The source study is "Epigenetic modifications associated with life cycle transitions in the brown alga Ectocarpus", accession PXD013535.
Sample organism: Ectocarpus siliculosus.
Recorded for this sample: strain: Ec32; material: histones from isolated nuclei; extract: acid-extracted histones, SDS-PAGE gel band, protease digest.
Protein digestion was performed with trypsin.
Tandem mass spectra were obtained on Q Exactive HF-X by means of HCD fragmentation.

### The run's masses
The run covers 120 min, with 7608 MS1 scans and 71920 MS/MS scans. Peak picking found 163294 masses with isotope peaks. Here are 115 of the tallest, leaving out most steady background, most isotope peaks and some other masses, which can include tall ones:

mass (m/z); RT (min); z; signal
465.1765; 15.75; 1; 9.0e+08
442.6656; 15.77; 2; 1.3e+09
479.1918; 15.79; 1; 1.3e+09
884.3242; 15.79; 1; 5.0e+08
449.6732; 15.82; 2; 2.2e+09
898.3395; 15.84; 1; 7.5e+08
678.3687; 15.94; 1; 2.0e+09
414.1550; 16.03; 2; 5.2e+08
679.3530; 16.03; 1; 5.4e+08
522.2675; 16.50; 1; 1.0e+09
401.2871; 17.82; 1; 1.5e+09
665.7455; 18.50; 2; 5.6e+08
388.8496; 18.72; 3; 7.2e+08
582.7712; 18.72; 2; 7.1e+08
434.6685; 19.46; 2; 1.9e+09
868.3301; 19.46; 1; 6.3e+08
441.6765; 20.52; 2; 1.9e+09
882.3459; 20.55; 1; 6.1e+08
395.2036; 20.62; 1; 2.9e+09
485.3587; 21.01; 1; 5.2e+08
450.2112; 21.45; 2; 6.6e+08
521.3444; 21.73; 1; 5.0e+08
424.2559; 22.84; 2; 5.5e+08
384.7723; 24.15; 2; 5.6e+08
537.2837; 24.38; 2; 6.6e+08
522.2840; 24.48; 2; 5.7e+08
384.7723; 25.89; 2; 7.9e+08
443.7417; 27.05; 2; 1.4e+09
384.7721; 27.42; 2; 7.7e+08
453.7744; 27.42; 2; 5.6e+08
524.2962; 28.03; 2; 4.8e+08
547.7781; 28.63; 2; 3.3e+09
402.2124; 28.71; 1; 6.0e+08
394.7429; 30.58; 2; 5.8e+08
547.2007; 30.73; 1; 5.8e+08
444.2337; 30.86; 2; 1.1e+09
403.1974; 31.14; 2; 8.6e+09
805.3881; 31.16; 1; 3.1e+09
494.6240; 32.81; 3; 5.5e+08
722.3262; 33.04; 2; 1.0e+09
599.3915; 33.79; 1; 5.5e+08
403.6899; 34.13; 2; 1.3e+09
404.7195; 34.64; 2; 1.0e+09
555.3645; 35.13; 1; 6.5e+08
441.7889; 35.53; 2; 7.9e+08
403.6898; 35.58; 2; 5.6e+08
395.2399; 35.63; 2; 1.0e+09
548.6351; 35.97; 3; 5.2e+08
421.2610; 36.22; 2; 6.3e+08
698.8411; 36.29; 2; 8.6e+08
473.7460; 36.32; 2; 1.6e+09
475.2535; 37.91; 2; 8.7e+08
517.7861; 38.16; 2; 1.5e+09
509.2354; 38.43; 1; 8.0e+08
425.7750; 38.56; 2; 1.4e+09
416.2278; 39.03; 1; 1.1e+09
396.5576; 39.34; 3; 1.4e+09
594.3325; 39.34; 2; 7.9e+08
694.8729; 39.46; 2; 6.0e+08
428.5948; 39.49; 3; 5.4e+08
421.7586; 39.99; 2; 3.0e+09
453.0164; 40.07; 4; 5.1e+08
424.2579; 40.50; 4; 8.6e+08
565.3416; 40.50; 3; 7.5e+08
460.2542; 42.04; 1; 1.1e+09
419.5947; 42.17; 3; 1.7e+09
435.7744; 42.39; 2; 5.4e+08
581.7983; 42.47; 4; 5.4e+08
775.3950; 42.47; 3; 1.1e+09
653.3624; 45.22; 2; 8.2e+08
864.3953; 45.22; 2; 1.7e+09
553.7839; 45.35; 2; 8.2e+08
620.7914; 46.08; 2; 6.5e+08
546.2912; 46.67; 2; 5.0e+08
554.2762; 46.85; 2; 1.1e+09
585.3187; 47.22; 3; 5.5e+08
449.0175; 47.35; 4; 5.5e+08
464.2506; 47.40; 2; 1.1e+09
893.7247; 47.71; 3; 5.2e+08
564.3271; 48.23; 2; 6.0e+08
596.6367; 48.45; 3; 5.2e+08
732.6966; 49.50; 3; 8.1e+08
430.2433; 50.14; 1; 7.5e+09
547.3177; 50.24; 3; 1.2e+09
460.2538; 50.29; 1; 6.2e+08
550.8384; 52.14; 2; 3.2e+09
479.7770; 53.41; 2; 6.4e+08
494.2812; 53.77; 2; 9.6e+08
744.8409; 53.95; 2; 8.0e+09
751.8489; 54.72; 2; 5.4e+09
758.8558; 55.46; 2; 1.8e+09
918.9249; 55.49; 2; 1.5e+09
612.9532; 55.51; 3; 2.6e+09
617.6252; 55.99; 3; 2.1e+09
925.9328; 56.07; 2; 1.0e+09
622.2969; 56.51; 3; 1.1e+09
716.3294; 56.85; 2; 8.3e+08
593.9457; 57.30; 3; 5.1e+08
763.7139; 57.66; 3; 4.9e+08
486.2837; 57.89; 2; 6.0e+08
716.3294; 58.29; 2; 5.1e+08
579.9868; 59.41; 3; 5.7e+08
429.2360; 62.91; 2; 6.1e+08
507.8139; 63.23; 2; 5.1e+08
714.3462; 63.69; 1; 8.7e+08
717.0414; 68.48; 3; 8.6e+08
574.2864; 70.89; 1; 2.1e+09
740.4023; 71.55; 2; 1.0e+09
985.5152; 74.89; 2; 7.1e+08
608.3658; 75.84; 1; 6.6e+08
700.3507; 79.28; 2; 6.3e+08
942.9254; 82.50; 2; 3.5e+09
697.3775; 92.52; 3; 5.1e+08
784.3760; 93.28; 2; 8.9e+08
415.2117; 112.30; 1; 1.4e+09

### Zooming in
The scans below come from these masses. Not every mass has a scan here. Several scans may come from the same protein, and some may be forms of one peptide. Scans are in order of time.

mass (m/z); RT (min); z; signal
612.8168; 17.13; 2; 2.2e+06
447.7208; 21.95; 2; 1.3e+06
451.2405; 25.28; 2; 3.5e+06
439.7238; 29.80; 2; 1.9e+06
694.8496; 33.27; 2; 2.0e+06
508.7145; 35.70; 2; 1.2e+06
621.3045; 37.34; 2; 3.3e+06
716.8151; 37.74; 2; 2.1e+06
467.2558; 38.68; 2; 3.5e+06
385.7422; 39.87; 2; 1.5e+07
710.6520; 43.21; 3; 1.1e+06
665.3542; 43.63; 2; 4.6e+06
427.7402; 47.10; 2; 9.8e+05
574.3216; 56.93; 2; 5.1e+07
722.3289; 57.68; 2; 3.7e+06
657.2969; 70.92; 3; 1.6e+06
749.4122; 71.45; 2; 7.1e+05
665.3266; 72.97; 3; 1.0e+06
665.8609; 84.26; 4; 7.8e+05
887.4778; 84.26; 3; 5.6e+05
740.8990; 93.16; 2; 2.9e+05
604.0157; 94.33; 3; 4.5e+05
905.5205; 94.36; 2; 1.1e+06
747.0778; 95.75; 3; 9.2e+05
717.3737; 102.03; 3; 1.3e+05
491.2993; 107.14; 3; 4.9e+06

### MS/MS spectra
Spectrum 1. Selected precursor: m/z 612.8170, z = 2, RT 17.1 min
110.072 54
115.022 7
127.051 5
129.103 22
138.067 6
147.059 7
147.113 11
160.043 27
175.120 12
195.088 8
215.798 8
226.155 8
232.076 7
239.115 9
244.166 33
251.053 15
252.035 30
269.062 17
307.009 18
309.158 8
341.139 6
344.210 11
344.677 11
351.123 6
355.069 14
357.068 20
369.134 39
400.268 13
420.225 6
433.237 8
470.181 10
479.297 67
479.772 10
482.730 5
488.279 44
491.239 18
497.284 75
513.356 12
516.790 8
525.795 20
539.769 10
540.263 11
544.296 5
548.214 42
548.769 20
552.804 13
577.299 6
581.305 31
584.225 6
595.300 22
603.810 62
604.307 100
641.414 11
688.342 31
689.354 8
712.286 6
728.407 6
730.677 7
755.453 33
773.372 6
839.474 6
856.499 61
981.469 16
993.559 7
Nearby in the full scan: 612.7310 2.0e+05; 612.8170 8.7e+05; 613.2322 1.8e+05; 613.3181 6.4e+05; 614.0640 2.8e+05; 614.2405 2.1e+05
Peptide call: C(+71.04)GHTNQLRPK (prob. 90%)
Source protein: Ubiquitin UbiA (Esi_0095_0039, D8LU48)
Annotation: 110.072 = immonium H; 129.103 = y1-H2O; 147.059 = a1; 147.113 = y1; 195.088 = GH internal; 226.155 = y2-H2O; 232.076 = b2; 239.115 = HT internal; 244.166 = y2; 341.139 = a3; 351.123 = b3-H2O; 369.134 = b3; 400.268 = y3; 470.181 = b4; 482.730 = b8-NH3^2; 488.279 = y8-H2O^2; 491.239 = b8^2; 497.284 = y8^2; 513.356 = y4; 516.790 = y9-H2O^2; 525.795 = y9^2; 539.769 = b9^2; 584.225 = b5; 603.810 = parent-H2O^2; 604.307 = parent-NH3^2; 641.414 = y5; 712.286 = b6; 755.453 = y6; 839.474 = y7-NH3; 856.499 = y7; 981.469 = b8; 993.559 = y8

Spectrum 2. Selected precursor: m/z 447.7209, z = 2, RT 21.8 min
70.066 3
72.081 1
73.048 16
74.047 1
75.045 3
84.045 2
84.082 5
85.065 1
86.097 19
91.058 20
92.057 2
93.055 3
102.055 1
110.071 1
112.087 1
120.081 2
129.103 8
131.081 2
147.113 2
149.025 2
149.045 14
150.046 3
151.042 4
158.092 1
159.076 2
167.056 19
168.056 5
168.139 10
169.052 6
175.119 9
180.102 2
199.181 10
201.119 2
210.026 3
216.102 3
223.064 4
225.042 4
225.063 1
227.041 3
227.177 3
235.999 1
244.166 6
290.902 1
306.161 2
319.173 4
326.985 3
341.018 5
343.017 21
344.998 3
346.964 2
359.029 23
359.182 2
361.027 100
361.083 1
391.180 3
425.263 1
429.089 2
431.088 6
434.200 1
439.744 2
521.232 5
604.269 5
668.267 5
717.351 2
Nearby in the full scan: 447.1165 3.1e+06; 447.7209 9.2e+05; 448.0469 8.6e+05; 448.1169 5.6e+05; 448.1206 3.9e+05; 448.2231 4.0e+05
Peptide call: ILM(+15.99)SDGSR (prob. 90%)
Source protein: Uncharacterized protein (Esi_0430_0005, D8LN90)
Annotation: 86.097 = immonium L/I; 112.087 = immonium R-NH3; 158.092 = y1-NH3; 175.119 = y1; 199.181 = a2; 227.177 = b2; 319.173 = y3; 359.182 = y7-CH4SO^2; 391.180 = y7^2; 434.200 = y4; 521.232 = y5; 604.269 = y6-CH4SO; 668.267 = y6; 717.351 = y7-CH4SO

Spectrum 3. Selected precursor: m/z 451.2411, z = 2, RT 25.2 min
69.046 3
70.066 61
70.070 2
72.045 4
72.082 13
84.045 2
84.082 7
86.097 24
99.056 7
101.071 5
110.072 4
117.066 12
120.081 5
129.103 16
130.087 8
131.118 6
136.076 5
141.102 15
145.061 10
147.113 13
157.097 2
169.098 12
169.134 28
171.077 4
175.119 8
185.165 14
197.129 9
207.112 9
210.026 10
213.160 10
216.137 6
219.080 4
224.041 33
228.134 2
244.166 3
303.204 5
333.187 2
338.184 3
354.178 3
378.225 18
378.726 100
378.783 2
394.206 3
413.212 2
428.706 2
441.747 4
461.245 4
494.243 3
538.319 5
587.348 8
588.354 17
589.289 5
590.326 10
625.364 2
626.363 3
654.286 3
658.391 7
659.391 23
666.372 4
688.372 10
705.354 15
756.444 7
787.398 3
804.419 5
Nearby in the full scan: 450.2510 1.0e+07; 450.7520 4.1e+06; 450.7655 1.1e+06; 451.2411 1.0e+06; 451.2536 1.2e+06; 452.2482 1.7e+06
Peptide call: PVDGSIASR (prob. 75%)
Source protein: Uncharacterized protein (Esi_0430_0005, D8LN90), if the peptide is right
Annotation: 70.066 = immonium P; 72.082 = immonium V; 86.097 = immonium L/I; 169.134 = a2; 175.119 = y1; 197.129 = b2; 333.187 = y3; 590.326 = y6; 705.354 = y7; 787.398 = y8-NH3; 804.419 = y8

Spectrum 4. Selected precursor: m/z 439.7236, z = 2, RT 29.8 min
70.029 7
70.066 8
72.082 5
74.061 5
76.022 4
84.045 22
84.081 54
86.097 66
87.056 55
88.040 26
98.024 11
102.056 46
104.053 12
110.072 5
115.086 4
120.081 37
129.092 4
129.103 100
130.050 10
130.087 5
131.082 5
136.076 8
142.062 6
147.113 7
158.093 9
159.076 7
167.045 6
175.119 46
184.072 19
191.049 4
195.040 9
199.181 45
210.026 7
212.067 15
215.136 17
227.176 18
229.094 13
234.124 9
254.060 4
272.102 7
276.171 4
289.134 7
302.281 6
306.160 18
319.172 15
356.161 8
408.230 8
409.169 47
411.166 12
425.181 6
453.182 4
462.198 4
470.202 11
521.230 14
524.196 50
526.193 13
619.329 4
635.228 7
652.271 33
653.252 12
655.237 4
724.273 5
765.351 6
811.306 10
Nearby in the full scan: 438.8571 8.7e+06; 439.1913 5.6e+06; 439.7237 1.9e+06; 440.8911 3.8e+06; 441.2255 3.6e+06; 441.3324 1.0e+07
Relative to scan 2, the neutral mass is about 15.99 Da lighter. Shared peaks include scan 2's b2, y1, y3 and y5. Shifted by that mass: scan 2's y6 to 652.271.
Peptide call: ILMSDGSR (prob. 99%)
Source protein: Uncharacterized protein (Esi_0430_0005, D8LN90)
Annotation: 86.097 = immonium L/I; 88.040 = immonium D; 104.053 = immonium M; 158.093 = y1-NH3; 175.119 = y1; 199.181 = a2; 227.176 = b2; 319.172 = y3; 521.230 = y5; 652.271 = y6; 765.351 = y7

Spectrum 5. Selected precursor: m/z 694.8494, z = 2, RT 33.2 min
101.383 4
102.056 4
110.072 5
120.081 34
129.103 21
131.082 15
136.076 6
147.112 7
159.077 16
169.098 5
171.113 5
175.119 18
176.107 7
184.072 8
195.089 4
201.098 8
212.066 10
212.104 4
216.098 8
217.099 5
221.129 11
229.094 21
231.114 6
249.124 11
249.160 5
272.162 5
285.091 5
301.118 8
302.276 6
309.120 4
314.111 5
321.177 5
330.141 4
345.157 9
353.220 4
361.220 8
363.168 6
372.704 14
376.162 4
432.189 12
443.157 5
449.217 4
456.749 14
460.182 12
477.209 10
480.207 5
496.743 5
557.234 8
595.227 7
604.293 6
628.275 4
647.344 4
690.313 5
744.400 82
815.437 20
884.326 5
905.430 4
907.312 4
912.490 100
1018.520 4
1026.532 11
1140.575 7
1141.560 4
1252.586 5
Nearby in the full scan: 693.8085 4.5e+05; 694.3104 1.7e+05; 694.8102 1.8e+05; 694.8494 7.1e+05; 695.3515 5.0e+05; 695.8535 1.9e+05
Peptide call: FTNNPAPNTASVR (prob. 99%)
Source protein: Uncharacterized protein (Esi_0158_0065, D8LG98)
Annotation: 120.081 = immonium F; 131.082 = AS-CO internal; 159.077 = AS internal; 169.098 = PA internal; 175.119 = y1; 201.098 = NN-CO internal; 212.104 = NP internal; 216.098 = TN internal; 221.129 = a2; 229.094 = NN internal; 231.114 = b2-H2O; 249.124 = b2; 330.141 = TNN internal; 345.157 = b3-H2O; 361.220 = y3; 363.168 = b3; 372.704 = y7^2; 449.217 = a4; 456.749 = y9^2; 460.182 = b4-NH3; 477.209 = b4; 557.234 = b5-NH3; 628.275 = b6-NH3; 647.344 = y6; 744.400 = y7; 815.437 = y8; 912.490 = y9; 1026.532 = y10; 1140.575 = y11

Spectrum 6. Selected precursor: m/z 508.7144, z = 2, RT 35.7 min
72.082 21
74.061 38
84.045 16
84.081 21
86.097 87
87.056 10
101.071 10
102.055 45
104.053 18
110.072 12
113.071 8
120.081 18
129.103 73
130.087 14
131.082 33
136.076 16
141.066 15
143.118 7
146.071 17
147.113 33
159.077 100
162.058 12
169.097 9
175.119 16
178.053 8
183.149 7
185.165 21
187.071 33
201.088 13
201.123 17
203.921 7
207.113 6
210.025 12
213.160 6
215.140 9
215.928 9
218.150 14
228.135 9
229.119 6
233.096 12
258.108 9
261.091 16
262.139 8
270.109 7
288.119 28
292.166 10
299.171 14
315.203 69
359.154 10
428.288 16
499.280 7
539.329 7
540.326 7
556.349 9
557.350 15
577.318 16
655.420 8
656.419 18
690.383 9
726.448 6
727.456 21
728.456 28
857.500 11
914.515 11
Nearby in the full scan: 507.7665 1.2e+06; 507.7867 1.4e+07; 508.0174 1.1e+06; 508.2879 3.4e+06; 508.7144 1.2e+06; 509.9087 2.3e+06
Peptide call: unknown

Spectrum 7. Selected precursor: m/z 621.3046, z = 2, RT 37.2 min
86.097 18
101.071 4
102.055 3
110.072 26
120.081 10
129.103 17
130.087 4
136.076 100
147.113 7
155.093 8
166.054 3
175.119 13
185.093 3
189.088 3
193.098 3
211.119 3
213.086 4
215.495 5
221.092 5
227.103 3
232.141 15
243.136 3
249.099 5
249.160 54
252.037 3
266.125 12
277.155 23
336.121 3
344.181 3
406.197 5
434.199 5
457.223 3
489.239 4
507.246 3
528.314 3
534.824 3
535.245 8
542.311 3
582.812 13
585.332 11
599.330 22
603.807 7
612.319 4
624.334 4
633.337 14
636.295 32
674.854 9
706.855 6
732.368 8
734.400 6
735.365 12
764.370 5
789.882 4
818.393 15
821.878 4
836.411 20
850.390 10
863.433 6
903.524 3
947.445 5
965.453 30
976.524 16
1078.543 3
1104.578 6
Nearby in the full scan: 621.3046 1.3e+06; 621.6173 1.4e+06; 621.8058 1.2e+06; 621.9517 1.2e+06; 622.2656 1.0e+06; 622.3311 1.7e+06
Peptide call: YLETVTTSDGR (prob. 99%)
Source protein: Uncharacterized protein (Esi_0158_0065, D8LG98)
Annotation: 86.097 = immonium L/I; 102.055 = immonium E; 136.076 = immonium Y; 175.119 = y1; 189.088 = TS internal; 232.141 = y2; 243.136 = LE internal; 249.160 = a2; 277.155 = b2; 344.181 = LET internal; 406.197 = b3; 434.199 = y4; 489.239 = b4-H2O; 507.246 = b4; 535.245 = y5; 636.295 = y6; 735.365 = y7; 818.393 = y8-H2O; 836.411 = y8; 947.445 = y9-H2O; 965.453 = y9; 1078.543 = y10

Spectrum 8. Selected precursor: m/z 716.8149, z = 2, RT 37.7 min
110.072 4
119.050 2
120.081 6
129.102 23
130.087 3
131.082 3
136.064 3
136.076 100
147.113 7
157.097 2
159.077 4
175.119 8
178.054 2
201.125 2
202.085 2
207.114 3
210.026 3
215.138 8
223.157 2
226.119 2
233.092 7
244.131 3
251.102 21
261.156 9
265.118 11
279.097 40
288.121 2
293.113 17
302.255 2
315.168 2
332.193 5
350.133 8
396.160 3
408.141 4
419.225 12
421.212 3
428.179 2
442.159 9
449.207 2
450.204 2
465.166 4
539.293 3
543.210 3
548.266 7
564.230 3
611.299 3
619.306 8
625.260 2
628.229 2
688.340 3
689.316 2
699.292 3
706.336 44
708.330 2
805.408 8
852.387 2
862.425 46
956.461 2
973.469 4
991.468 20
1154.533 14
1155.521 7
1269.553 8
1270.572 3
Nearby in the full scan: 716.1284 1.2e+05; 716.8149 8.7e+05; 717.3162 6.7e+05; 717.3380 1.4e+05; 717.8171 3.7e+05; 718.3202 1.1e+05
Peptide call: YDYEGVSAESANK (prob. 99%)
Source protein: Uncharacterized protein (Esi_0430_0005, D8LN90)
Annotation: 129.102 = y1-H2O; 130.087 = y1-NH3; 131.082 = SA-CO internal; 136.076 = immonium Y; 147.113 = y1; 157.097 = GV internal; 159.077 = SA internal; 244.131 = y2-NH3; 251.102 = a2; 261.156 = y2; 265.118 = YE-CO internal; 279.097 = b2; 288.121 = SAE internal; 293.113 = YE internal; 315.168 = y3-NH3; 332.193 = y3; 350.133 = YEG internal; 408.141 = DYE internal; 419.225 = y4; 442.159 = b3; 548.266 = y5; 619.306 = y6; 628.229 = b5; 689.316 = y7-NH3; 706.336 = y7; 805.408 = y8; 862.425 = y9; 991.468 = y10; 1154.533 = y11; 1269.553 = y12

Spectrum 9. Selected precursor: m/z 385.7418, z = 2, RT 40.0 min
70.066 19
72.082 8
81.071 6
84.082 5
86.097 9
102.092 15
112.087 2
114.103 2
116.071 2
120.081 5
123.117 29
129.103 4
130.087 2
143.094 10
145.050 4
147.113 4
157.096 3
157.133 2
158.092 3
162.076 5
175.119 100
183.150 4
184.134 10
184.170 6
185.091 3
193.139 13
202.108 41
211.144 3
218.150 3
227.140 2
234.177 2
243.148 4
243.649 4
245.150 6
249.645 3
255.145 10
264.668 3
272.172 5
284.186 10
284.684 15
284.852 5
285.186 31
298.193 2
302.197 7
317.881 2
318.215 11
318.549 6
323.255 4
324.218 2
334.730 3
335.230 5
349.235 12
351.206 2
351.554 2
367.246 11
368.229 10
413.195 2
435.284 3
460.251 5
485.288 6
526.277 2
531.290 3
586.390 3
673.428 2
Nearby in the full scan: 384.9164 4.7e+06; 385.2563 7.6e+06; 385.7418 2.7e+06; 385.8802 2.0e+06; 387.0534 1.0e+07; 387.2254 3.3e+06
Peptide call: PSLAALAK (prob. 35%)
Source protein: Ubiquitin UbiA (Esi_0095_0039, D8LU48), if the peptide is right
Annotation: 70.066 = immonium P; 84.082 = immonium K-NH3; 86.097 = immonium L/I; 129.103 = y1-H2O; 130.087 = y1-NH3; 147.113 = y1; 157.096 = a2; 185.091 = b2; 218.150 = y2; 285.186 = y6-NH3^2; 351.206 = b4-H2O; 586.390 = y6; 673.428 = y7

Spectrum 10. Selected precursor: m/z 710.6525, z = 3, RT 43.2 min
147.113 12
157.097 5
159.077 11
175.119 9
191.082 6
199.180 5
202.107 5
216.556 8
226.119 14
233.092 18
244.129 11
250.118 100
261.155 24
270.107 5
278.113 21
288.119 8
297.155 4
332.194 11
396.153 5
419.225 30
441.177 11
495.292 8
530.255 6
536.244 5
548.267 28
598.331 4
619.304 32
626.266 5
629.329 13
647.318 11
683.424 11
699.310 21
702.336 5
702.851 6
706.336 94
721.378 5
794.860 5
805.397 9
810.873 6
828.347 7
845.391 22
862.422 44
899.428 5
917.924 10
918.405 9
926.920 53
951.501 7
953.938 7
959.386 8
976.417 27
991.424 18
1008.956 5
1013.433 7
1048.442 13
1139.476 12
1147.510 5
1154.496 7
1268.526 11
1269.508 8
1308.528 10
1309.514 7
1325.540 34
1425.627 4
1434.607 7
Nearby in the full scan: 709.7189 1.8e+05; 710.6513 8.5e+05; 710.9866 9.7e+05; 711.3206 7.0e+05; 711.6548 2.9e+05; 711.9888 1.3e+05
Relative to scan 8, the neutral mass is about 697.32 Da heavier. Shared peaks include that scan's y2, y3, y4, y5, y6, y7, y8 and y9. Moved by the same mass: scan 8's b2 to 976.417 (b7 here), b3 to 1139.476 (b8 here), b5 to 1325.540 (b10 here).
Peptide call: NYYTRYDYEGVSAESANK (prob. 99%)
Source protein: Uncharacterized protein (Esi_0430_0005, D8LN90)
Annotation: 147.113 = y1; 157.097 = GV internal; 159.077 = SA internal; 244.129 = y2-NH3; 250.118 = a2; 261.155 = y2; 270.107 = SAE-H2O internal; 278.113 = b2; 288.119 = SAE internal; 332.194 = y3; 419.225 = y4; 441.177 = b3; 530.255 = y5-H2O; 536.244 = TRYD internal; 548.267 = y5; 619.304 = y6; 706.336 = y7; 794.860 = y14^2; 805.397 = y8; 845.391 = y15^2; 862.422 = y9; 918.405 = y16-NH3^2; 926.920 = y16^2; 959.386 = b7-NH3; 976.417 = b7; 1139.476 = b8; 1268.526 = b9; 1325.540 = b10

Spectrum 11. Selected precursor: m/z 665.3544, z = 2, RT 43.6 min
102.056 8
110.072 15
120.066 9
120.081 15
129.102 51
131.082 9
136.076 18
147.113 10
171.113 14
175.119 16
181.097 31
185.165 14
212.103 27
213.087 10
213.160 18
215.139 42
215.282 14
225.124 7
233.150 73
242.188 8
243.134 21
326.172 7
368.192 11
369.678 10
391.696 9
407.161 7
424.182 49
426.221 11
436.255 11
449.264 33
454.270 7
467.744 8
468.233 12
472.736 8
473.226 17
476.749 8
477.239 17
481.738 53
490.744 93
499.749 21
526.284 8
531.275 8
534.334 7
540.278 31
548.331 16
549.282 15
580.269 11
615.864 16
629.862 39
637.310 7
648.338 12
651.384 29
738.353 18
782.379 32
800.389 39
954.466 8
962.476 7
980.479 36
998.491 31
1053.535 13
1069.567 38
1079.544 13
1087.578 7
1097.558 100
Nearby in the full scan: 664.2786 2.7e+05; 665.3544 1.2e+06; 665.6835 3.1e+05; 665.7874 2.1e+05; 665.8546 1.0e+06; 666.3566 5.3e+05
Peptide call: ELTGRENPTVIT (prob. 90%)
Source protein: Uncharacterized protein (Esi_0430_0005, D8LN90)
Annotation: 102.056 = a1; 120.066 = y1; 185.165 = VI-CO internal; 212.103 = NP internal; 213.160 = VI internal; 215.139 = a2; 225.124 = b2-H2O; 233.150 = y2; 243.134 = b2; 326.172 = b3-H2O; 391.696 = b7-H2O^2; 490.744 = b9-H2O^2; 499.749 = b9^2; 540.278 = b5-NH3; 549.282 = b10^2; 782.379 = b7-H2O; 800.389 = b7; 980.479 = b9-H2O; 998.491 = b9; 1069.567 = y10-H2O; 1079.544 = b10-H2O; 1087.578 = y10; 1097.558 = b10

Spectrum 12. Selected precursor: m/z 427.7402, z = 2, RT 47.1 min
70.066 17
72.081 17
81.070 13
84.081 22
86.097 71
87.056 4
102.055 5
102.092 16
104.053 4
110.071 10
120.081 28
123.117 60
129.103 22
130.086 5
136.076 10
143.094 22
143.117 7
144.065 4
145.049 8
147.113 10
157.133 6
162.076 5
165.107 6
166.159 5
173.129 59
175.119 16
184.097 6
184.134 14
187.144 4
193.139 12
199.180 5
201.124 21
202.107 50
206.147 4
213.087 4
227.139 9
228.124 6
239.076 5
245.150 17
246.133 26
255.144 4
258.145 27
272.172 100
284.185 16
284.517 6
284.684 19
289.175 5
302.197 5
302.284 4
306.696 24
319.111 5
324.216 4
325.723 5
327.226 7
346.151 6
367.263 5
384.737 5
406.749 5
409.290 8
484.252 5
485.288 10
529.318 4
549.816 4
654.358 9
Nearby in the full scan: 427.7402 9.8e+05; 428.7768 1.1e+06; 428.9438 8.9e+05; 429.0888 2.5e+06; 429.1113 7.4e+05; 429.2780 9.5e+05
Peptide call: SLGLPDPR (prob. 95%)
Source protein: Uncharacterized protein (Esi_0158_0065, D8LG98)
Annotation: 70.066 = immonium P; 86.097 = immonium L/I; 173.129 = a2; 175.119 = y1; 201.124 = b2; 255.144 = y2-NH3; 258.145 = b3; 272.172 = y2; 484.252 = y4; 654.358 = y6

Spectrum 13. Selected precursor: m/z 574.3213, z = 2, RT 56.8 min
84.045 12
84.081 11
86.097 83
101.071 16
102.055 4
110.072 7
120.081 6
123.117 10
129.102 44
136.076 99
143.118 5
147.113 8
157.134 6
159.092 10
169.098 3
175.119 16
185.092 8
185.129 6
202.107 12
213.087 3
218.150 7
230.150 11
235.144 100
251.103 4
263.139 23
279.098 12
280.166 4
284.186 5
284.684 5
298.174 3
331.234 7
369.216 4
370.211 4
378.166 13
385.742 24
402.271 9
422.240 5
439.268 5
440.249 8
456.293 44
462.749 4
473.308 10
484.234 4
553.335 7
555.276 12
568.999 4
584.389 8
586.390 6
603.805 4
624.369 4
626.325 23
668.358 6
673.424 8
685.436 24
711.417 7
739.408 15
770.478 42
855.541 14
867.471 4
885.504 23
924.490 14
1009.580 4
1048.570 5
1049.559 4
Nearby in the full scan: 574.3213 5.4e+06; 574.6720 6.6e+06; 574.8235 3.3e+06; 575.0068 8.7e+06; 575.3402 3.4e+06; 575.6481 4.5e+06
Peptide call: VYDPSLAALAK (prob. 99%)
Source protein: Ubiquitin UbiA (Esi_0095_0039, D8LU48)
Annotation: 84.081 = immonium K-NH3; 86.097 = immonium L/I; 129.102 = y1-H2O; 136.076 = immonium Y; 147.113 = y1; 157.134 = LA-CO internal; 185.092 = PS internal; 185.129 = LA internal; 213.087 = DP internal; 218.150 = y2; 235.144 = a2; 251.103 = YD-CO internal; 263.139 = b2; 279.098 = YD internal; 280.166 = PSL-H2O internal; 298.174 = PSL internal; 331.234 = y3; 369.216 = PSLA internal; 378.166 = b3; 385.742 = y8^2; 402.271 = y4; 440.249 = PSLAA internal; 473.308 = y5; 553.335 = PSLAAL internal; 586.390 = y6; 673.424 = y7; 770.478 = y8; 885.504 = y9; 1048.570 = y10

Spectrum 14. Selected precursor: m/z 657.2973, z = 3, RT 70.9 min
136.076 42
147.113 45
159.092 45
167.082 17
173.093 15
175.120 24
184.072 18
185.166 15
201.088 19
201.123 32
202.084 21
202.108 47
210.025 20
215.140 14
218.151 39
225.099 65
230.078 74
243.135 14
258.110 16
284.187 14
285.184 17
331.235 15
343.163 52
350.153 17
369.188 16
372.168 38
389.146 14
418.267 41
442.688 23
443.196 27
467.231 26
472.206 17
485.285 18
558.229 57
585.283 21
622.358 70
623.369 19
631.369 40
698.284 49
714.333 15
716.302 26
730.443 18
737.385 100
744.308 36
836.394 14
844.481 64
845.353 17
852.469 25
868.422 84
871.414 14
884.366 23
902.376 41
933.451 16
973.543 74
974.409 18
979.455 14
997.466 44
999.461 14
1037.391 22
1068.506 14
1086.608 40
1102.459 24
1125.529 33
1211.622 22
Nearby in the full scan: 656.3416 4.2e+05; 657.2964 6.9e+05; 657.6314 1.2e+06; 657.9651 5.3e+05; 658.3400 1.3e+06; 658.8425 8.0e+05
Peptide call: SHFADWTGAEMDGFSIAK (prob. 99%)
Source protein: Uncharacterized protein (Esi_0430_0005, D8LN90)
Annotation: 147.113 = y1; 159.092 = immonium W; 173.093 = AE-CO internal; 201.088 = AE internal; 201.123 = y2-NH3; 218.151 = y2; 225.099 = b2; 258.110 = GAE internal; 331.235 = y3; 372.168 = b3; 418.267 = y4; 442.688 = b8-H2O^2; 558.229 = b5; 622.358 = y6; 737.385 = y7; 744.308 = b6; 845.353 = b7; 868.422 = y8; 884.366 = b8-H2O; 902.376 = b8; 979.455 = y9-H2O; 997.466 = y9; 1068.506 = y10; 1102.459 = b10; 1125.529 = y11

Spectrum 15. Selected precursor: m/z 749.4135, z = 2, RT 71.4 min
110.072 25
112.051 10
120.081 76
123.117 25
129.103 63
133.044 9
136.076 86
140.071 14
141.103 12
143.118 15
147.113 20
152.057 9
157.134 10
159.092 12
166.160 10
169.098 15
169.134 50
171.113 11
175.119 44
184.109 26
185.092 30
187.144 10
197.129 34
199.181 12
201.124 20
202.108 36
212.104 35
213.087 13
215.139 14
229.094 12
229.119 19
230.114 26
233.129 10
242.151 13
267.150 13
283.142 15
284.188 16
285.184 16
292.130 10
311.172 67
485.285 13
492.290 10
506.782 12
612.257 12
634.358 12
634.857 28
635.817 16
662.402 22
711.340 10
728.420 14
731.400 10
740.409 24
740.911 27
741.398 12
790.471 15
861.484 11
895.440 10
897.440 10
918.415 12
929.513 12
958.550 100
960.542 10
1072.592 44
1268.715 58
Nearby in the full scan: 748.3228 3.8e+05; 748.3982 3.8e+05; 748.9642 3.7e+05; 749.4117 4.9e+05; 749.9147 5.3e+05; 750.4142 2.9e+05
Peptide call: QTPVNPAQGLFGLR (prob. 98%)
Source protein: ABC1 atypical kinase-like domain-containing protein (Esi_0061_0033, D8LQX6)
Annotation: 120.081 = immonium F; 175.119 = y1; 212.104 = b2-H2O; 213.087 = b2-NH3; 230.114 = b2; 283.142 = NPA internal; 311.172 = PVN internal; 492.290 = y4; 634.857 = y12^2; 662.402 = y6; 740.409 = parent-H2O^2; 740.911 = parent-NH3^2; 861.484 = y8; 958.550 = y9; 1072.592 = y10; 1268.715 = y12

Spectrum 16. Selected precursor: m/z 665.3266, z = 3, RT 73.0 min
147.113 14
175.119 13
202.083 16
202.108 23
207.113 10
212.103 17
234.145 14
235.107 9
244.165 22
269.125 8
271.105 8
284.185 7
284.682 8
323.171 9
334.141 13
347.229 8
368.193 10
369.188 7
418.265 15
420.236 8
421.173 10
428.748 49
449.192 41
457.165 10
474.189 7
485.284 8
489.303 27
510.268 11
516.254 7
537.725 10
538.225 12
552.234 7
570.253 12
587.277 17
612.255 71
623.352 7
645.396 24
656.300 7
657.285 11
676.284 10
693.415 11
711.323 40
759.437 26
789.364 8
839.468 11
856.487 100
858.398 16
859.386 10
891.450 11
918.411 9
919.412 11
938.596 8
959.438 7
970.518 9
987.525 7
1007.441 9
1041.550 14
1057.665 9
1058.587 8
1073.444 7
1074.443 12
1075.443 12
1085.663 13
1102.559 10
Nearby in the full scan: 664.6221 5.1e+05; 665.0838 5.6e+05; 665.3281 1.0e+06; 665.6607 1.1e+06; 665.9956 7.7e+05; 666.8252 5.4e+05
Peptide call: no peptide assigned

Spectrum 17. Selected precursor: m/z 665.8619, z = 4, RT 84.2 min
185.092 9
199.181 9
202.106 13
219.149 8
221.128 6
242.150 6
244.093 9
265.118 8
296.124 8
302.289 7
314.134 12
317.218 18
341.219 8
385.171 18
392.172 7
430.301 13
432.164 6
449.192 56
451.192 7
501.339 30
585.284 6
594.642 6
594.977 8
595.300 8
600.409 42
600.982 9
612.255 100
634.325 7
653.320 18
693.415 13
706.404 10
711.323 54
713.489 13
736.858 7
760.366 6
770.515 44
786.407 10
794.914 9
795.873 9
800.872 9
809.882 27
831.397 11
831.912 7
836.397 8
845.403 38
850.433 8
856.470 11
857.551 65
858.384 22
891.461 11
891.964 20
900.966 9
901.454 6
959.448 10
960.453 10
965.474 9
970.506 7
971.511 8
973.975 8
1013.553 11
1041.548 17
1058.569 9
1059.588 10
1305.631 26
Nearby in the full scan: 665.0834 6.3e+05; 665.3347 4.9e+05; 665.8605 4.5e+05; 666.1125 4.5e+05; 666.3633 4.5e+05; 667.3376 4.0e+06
Peptide call: YEKDADKLDQVPSEALSGLVALGLK picked at isotope +1 (prob. 90%)
Source protein: Uncharacterized protein (Esi_0430_0005, D8LN90)
Annotation: 242.150 = ALG internal; 265.118 = a2; 296.124 = PSE-H2O internal; 314.134 = PSE internal; 317.218 = y3; 341.219 = GLVA internal; 385.171 = PSEA internal; 430.301 = y4; 501.339 = y5; 585.284 = PSEALS internal; 600.409 = y6; 653.320 = b11^2; 713.489 = y7; 770.515 = y8; 800.872 = b14-H2O^2; 809.882 = b14^2; 836.397 = b15-H2O^2; 845.403 = b15^2; 857.551 = y9; 973.975 = b18^2; 1305.631 = b11

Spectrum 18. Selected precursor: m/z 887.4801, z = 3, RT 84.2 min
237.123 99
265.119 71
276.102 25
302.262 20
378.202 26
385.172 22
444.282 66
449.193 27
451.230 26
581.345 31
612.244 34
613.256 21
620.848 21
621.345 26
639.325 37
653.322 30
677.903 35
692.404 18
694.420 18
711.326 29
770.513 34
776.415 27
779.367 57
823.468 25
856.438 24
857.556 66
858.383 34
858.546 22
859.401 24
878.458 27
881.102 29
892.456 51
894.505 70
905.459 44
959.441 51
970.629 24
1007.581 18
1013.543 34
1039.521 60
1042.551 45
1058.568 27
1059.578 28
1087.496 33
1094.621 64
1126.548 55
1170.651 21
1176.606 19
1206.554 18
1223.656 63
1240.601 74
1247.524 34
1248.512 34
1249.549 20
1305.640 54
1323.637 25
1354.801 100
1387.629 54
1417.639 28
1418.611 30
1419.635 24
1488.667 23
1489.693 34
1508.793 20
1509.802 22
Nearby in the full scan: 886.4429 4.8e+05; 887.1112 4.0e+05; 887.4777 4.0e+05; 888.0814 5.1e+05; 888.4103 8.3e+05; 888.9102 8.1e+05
Peptide call: YEKDADKLDQVPSEALSGLVALGLK picked at isotope +1 (prob. 90%)
Source protein: Uncharacterized protein (Esi_0430_0005, D8LN90)
Annotation: 265.119 = a2; 653.322 = b11^2; 677.903 = y14^2; 770.513 = y8; 857.556 = y9; 970.629 = y10; 1206.554 = b10; 1305.640 = b11; 1354.801 = y14; 1489.693 = b13

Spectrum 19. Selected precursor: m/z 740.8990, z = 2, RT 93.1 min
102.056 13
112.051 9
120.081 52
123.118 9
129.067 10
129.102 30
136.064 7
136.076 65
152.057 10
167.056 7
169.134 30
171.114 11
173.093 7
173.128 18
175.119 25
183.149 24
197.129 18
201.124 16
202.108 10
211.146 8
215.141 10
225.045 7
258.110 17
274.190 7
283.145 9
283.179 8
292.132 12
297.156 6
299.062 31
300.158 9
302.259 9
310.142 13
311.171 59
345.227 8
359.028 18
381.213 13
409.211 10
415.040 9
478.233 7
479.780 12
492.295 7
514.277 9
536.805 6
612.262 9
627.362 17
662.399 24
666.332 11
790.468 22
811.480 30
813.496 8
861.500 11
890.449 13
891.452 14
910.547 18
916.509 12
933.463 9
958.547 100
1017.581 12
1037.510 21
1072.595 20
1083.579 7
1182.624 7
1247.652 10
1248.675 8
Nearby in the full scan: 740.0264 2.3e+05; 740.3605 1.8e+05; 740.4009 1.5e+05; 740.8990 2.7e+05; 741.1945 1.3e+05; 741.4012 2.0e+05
Relative to scan 15, this peptide measures about 17.03 Da lighter. Recurring here: that scan's y1, y4, y6, y8, y9 and y10.
Peptide call: (-17.03)-QTPVNPAQGLFGLR (prob. 99%)
Source protein: ABC1 atypical kinase-like domain-containing protein (Esi_0061_0033, D8LQX6)
Annotation: 120.081 = immonium F; 175.119 = y1; 292.132 = b3-H2O; 297.156 = PAQ internal; 310.142 = b3; 311.171 = PVN internal; 345.227 = y3; 381.213 = a4; 409.211 = b4; 479.780 = y9^2; 492.295 = y4; 536.805 = y10^2; 662.399 = y6; 790.468 = y7; 861.500 = y8; 958.547 = y9; 1072.595 = y10

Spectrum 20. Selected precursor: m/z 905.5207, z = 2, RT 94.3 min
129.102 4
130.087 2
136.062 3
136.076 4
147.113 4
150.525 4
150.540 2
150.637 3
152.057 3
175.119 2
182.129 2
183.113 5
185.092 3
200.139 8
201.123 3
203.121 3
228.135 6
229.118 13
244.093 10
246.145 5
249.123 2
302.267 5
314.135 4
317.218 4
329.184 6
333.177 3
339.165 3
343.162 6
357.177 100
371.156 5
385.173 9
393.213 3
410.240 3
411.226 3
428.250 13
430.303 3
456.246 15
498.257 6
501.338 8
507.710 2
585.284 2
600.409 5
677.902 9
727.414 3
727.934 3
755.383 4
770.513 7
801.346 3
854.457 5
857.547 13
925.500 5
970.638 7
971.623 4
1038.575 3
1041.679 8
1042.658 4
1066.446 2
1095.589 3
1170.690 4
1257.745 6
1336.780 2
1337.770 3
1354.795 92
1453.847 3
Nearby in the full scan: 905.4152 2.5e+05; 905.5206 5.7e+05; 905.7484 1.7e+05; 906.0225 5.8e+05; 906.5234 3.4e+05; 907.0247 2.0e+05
Peptide call: LDQVPSEALSGLVALGLK (prob. 99%)
Source protein: Uncharacterized protein (Esi_0430_0005, D8LN90)
Annotation: 129.102 = y1-H2O; 130.087 = y1-NH3; 147.113 = y1; 185.092 = PS internal; 200.139 = QV-CO internal; 201.123 = a2; 228.135 = QV internal; 229.118 = b2; 244.093 = DQ internal; 314.135 = PSE internal; 317.218 = y3; 329.184 = a3; 339.165 = b3-H2O; 343.162 = DQV internal; 357.177 = b3; 385.173 = PSEA internal; 428.250 = a4; 430.303 = y4; 456.246 = b4; 498.257 = PSEAL internal; 501.338 = y5; 585.284 = PSEALS internal; 600.409 = y6; 677.902 = y14^2; 770.513 = y8; 857.547 = y9; 970.638 = y10; 1041.679 = y11; 1257.745 = y13; 1336.780 = y14-H2O; 1337.770 = y14-NH3; 1354.795 = y14

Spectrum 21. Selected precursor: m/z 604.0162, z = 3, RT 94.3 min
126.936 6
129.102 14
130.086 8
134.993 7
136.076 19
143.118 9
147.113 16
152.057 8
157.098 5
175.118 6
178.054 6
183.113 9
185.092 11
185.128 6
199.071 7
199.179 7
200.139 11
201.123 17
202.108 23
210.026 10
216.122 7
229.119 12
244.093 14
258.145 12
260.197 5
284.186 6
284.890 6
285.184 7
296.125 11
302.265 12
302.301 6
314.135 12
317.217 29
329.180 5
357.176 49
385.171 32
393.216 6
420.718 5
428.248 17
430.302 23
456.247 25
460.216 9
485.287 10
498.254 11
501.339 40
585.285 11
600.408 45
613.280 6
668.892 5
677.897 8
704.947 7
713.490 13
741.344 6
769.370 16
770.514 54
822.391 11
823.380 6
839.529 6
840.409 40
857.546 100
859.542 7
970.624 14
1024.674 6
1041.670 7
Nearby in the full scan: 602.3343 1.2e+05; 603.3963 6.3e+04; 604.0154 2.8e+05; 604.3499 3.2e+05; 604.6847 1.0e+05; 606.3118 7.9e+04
Same neutral mass as scan 20, in a different charge state and at about the same time. Shared peaks include scan 20's y4, y5, y6, y8, y9, y10, y11 and y14^2.
Peptide call: LDQVPSEALSGLVALGLK (prob. 99%)
Source protein: Uncharacterized protein (Esi_0430_0005, D8LN90)
Annotation: 129.102 = y1-H2O; 130.086 = y1-NH3; 147.113 = y1; 157.098 = PS-CO internal; 185.092 = PS internal; 185.128 = AL internal; 201.123 = a2; 229.119 = b2; 244.093 = DQ internal; 258.145 = LSG internal; 260.197 = y2; 296.125 = PSE-H2O internal; 314.135 = PSE internal; 317.217 = y3; 329.180 = a3; 357.176 = b3; 385.171 = PSEA internal; 428.248 = a4; 430.302 = y4; 456.247 = b4; 498.254 = PSEAL internal; 501.339 = y5; 585.285 = PSEALS internal; 600.408 = y6; 668.892 = y14-H2O^2; 677.897 = y14^2; 713.490 = y7; 769.370 = b7; 770.514 = y8; 822.391 = b8-H2O; 823.380 = b8-NH3; 839.529 = y9-H2O; 840.409 = b8; 857.546 = y9; 970.624 = y10; 1041.670 = y11

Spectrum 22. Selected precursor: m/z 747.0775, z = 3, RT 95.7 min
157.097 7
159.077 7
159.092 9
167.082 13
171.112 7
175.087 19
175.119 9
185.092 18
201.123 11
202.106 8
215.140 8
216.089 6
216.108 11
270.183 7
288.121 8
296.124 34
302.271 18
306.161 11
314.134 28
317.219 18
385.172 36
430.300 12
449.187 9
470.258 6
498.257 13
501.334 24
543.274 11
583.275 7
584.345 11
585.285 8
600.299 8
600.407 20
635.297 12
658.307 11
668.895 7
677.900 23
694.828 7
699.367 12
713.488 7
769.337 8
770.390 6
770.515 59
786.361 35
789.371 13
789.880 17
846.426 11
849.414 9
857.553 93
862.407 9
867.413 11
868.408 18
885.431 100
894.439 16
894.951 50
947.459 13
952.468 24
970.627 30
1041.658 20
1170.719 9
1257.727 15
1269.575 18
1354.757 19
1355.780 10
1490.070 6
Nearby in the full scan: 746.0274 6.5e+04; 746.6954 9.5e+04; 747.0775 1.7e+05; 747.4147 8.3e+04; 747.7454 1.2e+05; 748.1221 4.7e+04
Compared with scan 20, the neutral mass is about 429.18 Da heavier. The peaks in common include that scan's y5, y6, y8, y9, y10, y11, y13 and y14^2. Shifted by that mass: that scan's b2 to 658.307 (b6 here), b3 to 786.361 (b7 here), b4 to 885.431 (b8 here).
Peptide call: DADKLDQVPSEALSGLVALGLK (prob. 99%)
Source protein: Uncharacterized protein (Esi_0430_0005, D8LN90)
Annotation: 157.097 = PS-CO internal; 159.077 = a2; 167.082 = PS-H2O internal; 171.112 = GL internal; 185.092 = PS internal; 201.123 = LS internal; 270.183 = GLV internal; 288.121 = SEA internal; 296.124 = PSE-H2O internal; 314.134 = PSE internal; 317.219 = y3; 385.172 = b7-NH3^2; 430.300 = y4; 498.257 = PSEAL internal; 501.334 = y5; 543.274 = b5; 585.285 = PSEALS internal; 600.407 = y6; 635.297 = b12^2; 658.307 = b6; 668.895 = y14-H2O^2; 677.900 = y14^2; 713.488 = y7; 769.337 = b7-NH3; 770.515 = y8; 786.361 = b7; 857.553 = y9; 867.413 = b8-H2O; 868.408 = b8-NH3; 885.431 = b8; 970.627 = y10; 1041.658 = y11; 1170.719 = y12; 1257.727 = y13; 1269.575 = b12

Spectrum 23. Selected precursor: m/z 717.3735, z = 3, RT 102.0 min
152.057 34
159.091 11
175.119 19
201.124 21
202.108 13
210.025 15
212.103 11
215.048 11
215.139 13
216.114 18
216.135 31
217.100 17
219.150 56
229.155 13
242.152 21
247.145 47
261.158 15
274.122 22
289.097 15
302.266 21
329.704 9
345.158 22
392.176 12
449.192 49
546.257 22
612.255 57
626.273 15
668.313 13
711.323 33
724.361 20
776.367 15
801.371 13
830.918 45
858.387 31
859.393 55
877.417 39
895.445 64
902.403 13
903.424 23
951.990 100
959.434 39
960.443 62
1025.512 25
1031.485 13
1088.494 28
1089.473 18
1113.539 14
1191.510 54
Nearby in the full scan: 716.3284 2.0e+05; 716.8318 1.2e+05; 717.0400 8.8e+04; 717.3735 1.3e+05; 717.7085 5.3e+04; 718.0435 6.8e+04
Peptide call: no peptide assigned

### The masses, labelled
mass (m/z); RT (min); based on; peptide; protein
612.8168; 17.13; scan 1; C(+71.04)GHTNQLRPK; Ubiquitin UbiA (D8LU48)
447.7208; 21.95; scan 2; ILM(+15.99)SDGSR; Uncharacterized protein (D8LN90)
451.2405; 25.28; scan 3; PVDGSIASR (uncertain); Uncharacterized protein (D8LN90), if the peptide is right
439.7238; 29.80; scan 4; ILMSDGSR; Uncharacterized protein (D8LN90)
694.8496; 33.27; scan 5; FTNNPAPNTASVR; Uncharacterized protein (D8LG98)
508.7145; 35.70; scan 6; not assigned; -
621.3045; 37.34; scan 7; YLETVTTSDGR; Uncharacterized protein (D8LG98)
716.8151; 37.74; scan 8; YDYEGVSAESANK; Uncharacterized protein (D8LN90)
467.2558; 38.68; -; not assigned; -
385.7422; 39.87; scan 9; PSLAALAK (only a guess); Ubiquitin UbiA (D8LU48), if the peptide is right
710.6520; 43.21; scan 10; NYYTRYDYEGVSAESANK; Uncharacterized protein (D8LN90)
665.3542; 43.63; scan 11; ELTGRENPTVIT; Uncharacterized protein (D8LN90)
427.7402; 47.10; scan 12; SLGLPDPR; Uncharacterized protein (D8LG98)
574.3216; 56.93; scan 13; VYDPSLAALAK; Ubiquitin UbiA (D8LU48)
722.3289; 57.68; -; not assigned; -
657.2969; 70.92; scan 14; SHFADWTGAEMDGFSIAK; Uncharacterized protein (D8LN90)
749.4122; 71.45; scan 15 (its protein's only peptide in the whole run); QTPVNPAQGLFGLR; ABC1 atypical kinase-like domain-containing protein (D8LQX6) (rests on one peptide)
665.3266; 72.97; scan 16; not assigned; -
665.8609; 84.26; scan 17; YEKDADKLDQVPSEALSGLVALGLK picked at isotope +1; Uncharacterized protein (D8LN90)
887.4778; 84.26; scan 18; YEKDADKLDQVPSEALSGLVALGLK picked at isotope +1; Uncharacterized protein (D8LN90)
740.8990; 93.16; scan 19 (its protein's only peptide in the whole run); (-17.03)-QTPVNPAQGLFGLR; ABC1 atypical kinase-like domain-containing protein (D8LQX6) (rests on one peptide)
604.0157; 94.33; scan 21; LDQVPSEALSGLVALGLK; Uncharacterized protein (D8LN90)
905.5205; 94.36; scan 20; LDQVPSEALSGLVALGLK; Uncharacterized protein (D8LN90)
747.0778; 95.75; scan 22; DADKLDQVPSEALSGLVALGLK; Uncharacterized protein (D8LN90)
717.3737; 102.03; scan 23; not assigned; -
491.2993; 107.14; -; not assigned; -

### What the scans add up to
- Scans 1 and 13: 2 peptides of Ubiquitin UbiA (Esi_0095_0039, D8LU48). These scans cover residues 77-87 and 115-124 of its 128 residues. Scan 9 may belong here too.
- Scans 2, 4, 8, 10, 11, 14, 17, 18, 20, 21 and 22: 8 peptides of Uncharacterized protein (Esi_0430_0005, D8LN90). These scans cover residues 938-955, 962-979, 1001-1008, 1030-1054 and 1060-1071 of its 1071 residues. Scan 3 may belong here too.
- Scans 5, 7 and 12: 3 peptides of Uncharacterized protein (Esi_0158_0065, D8LG98). These scans cover residues 106-137 of its 198 residues.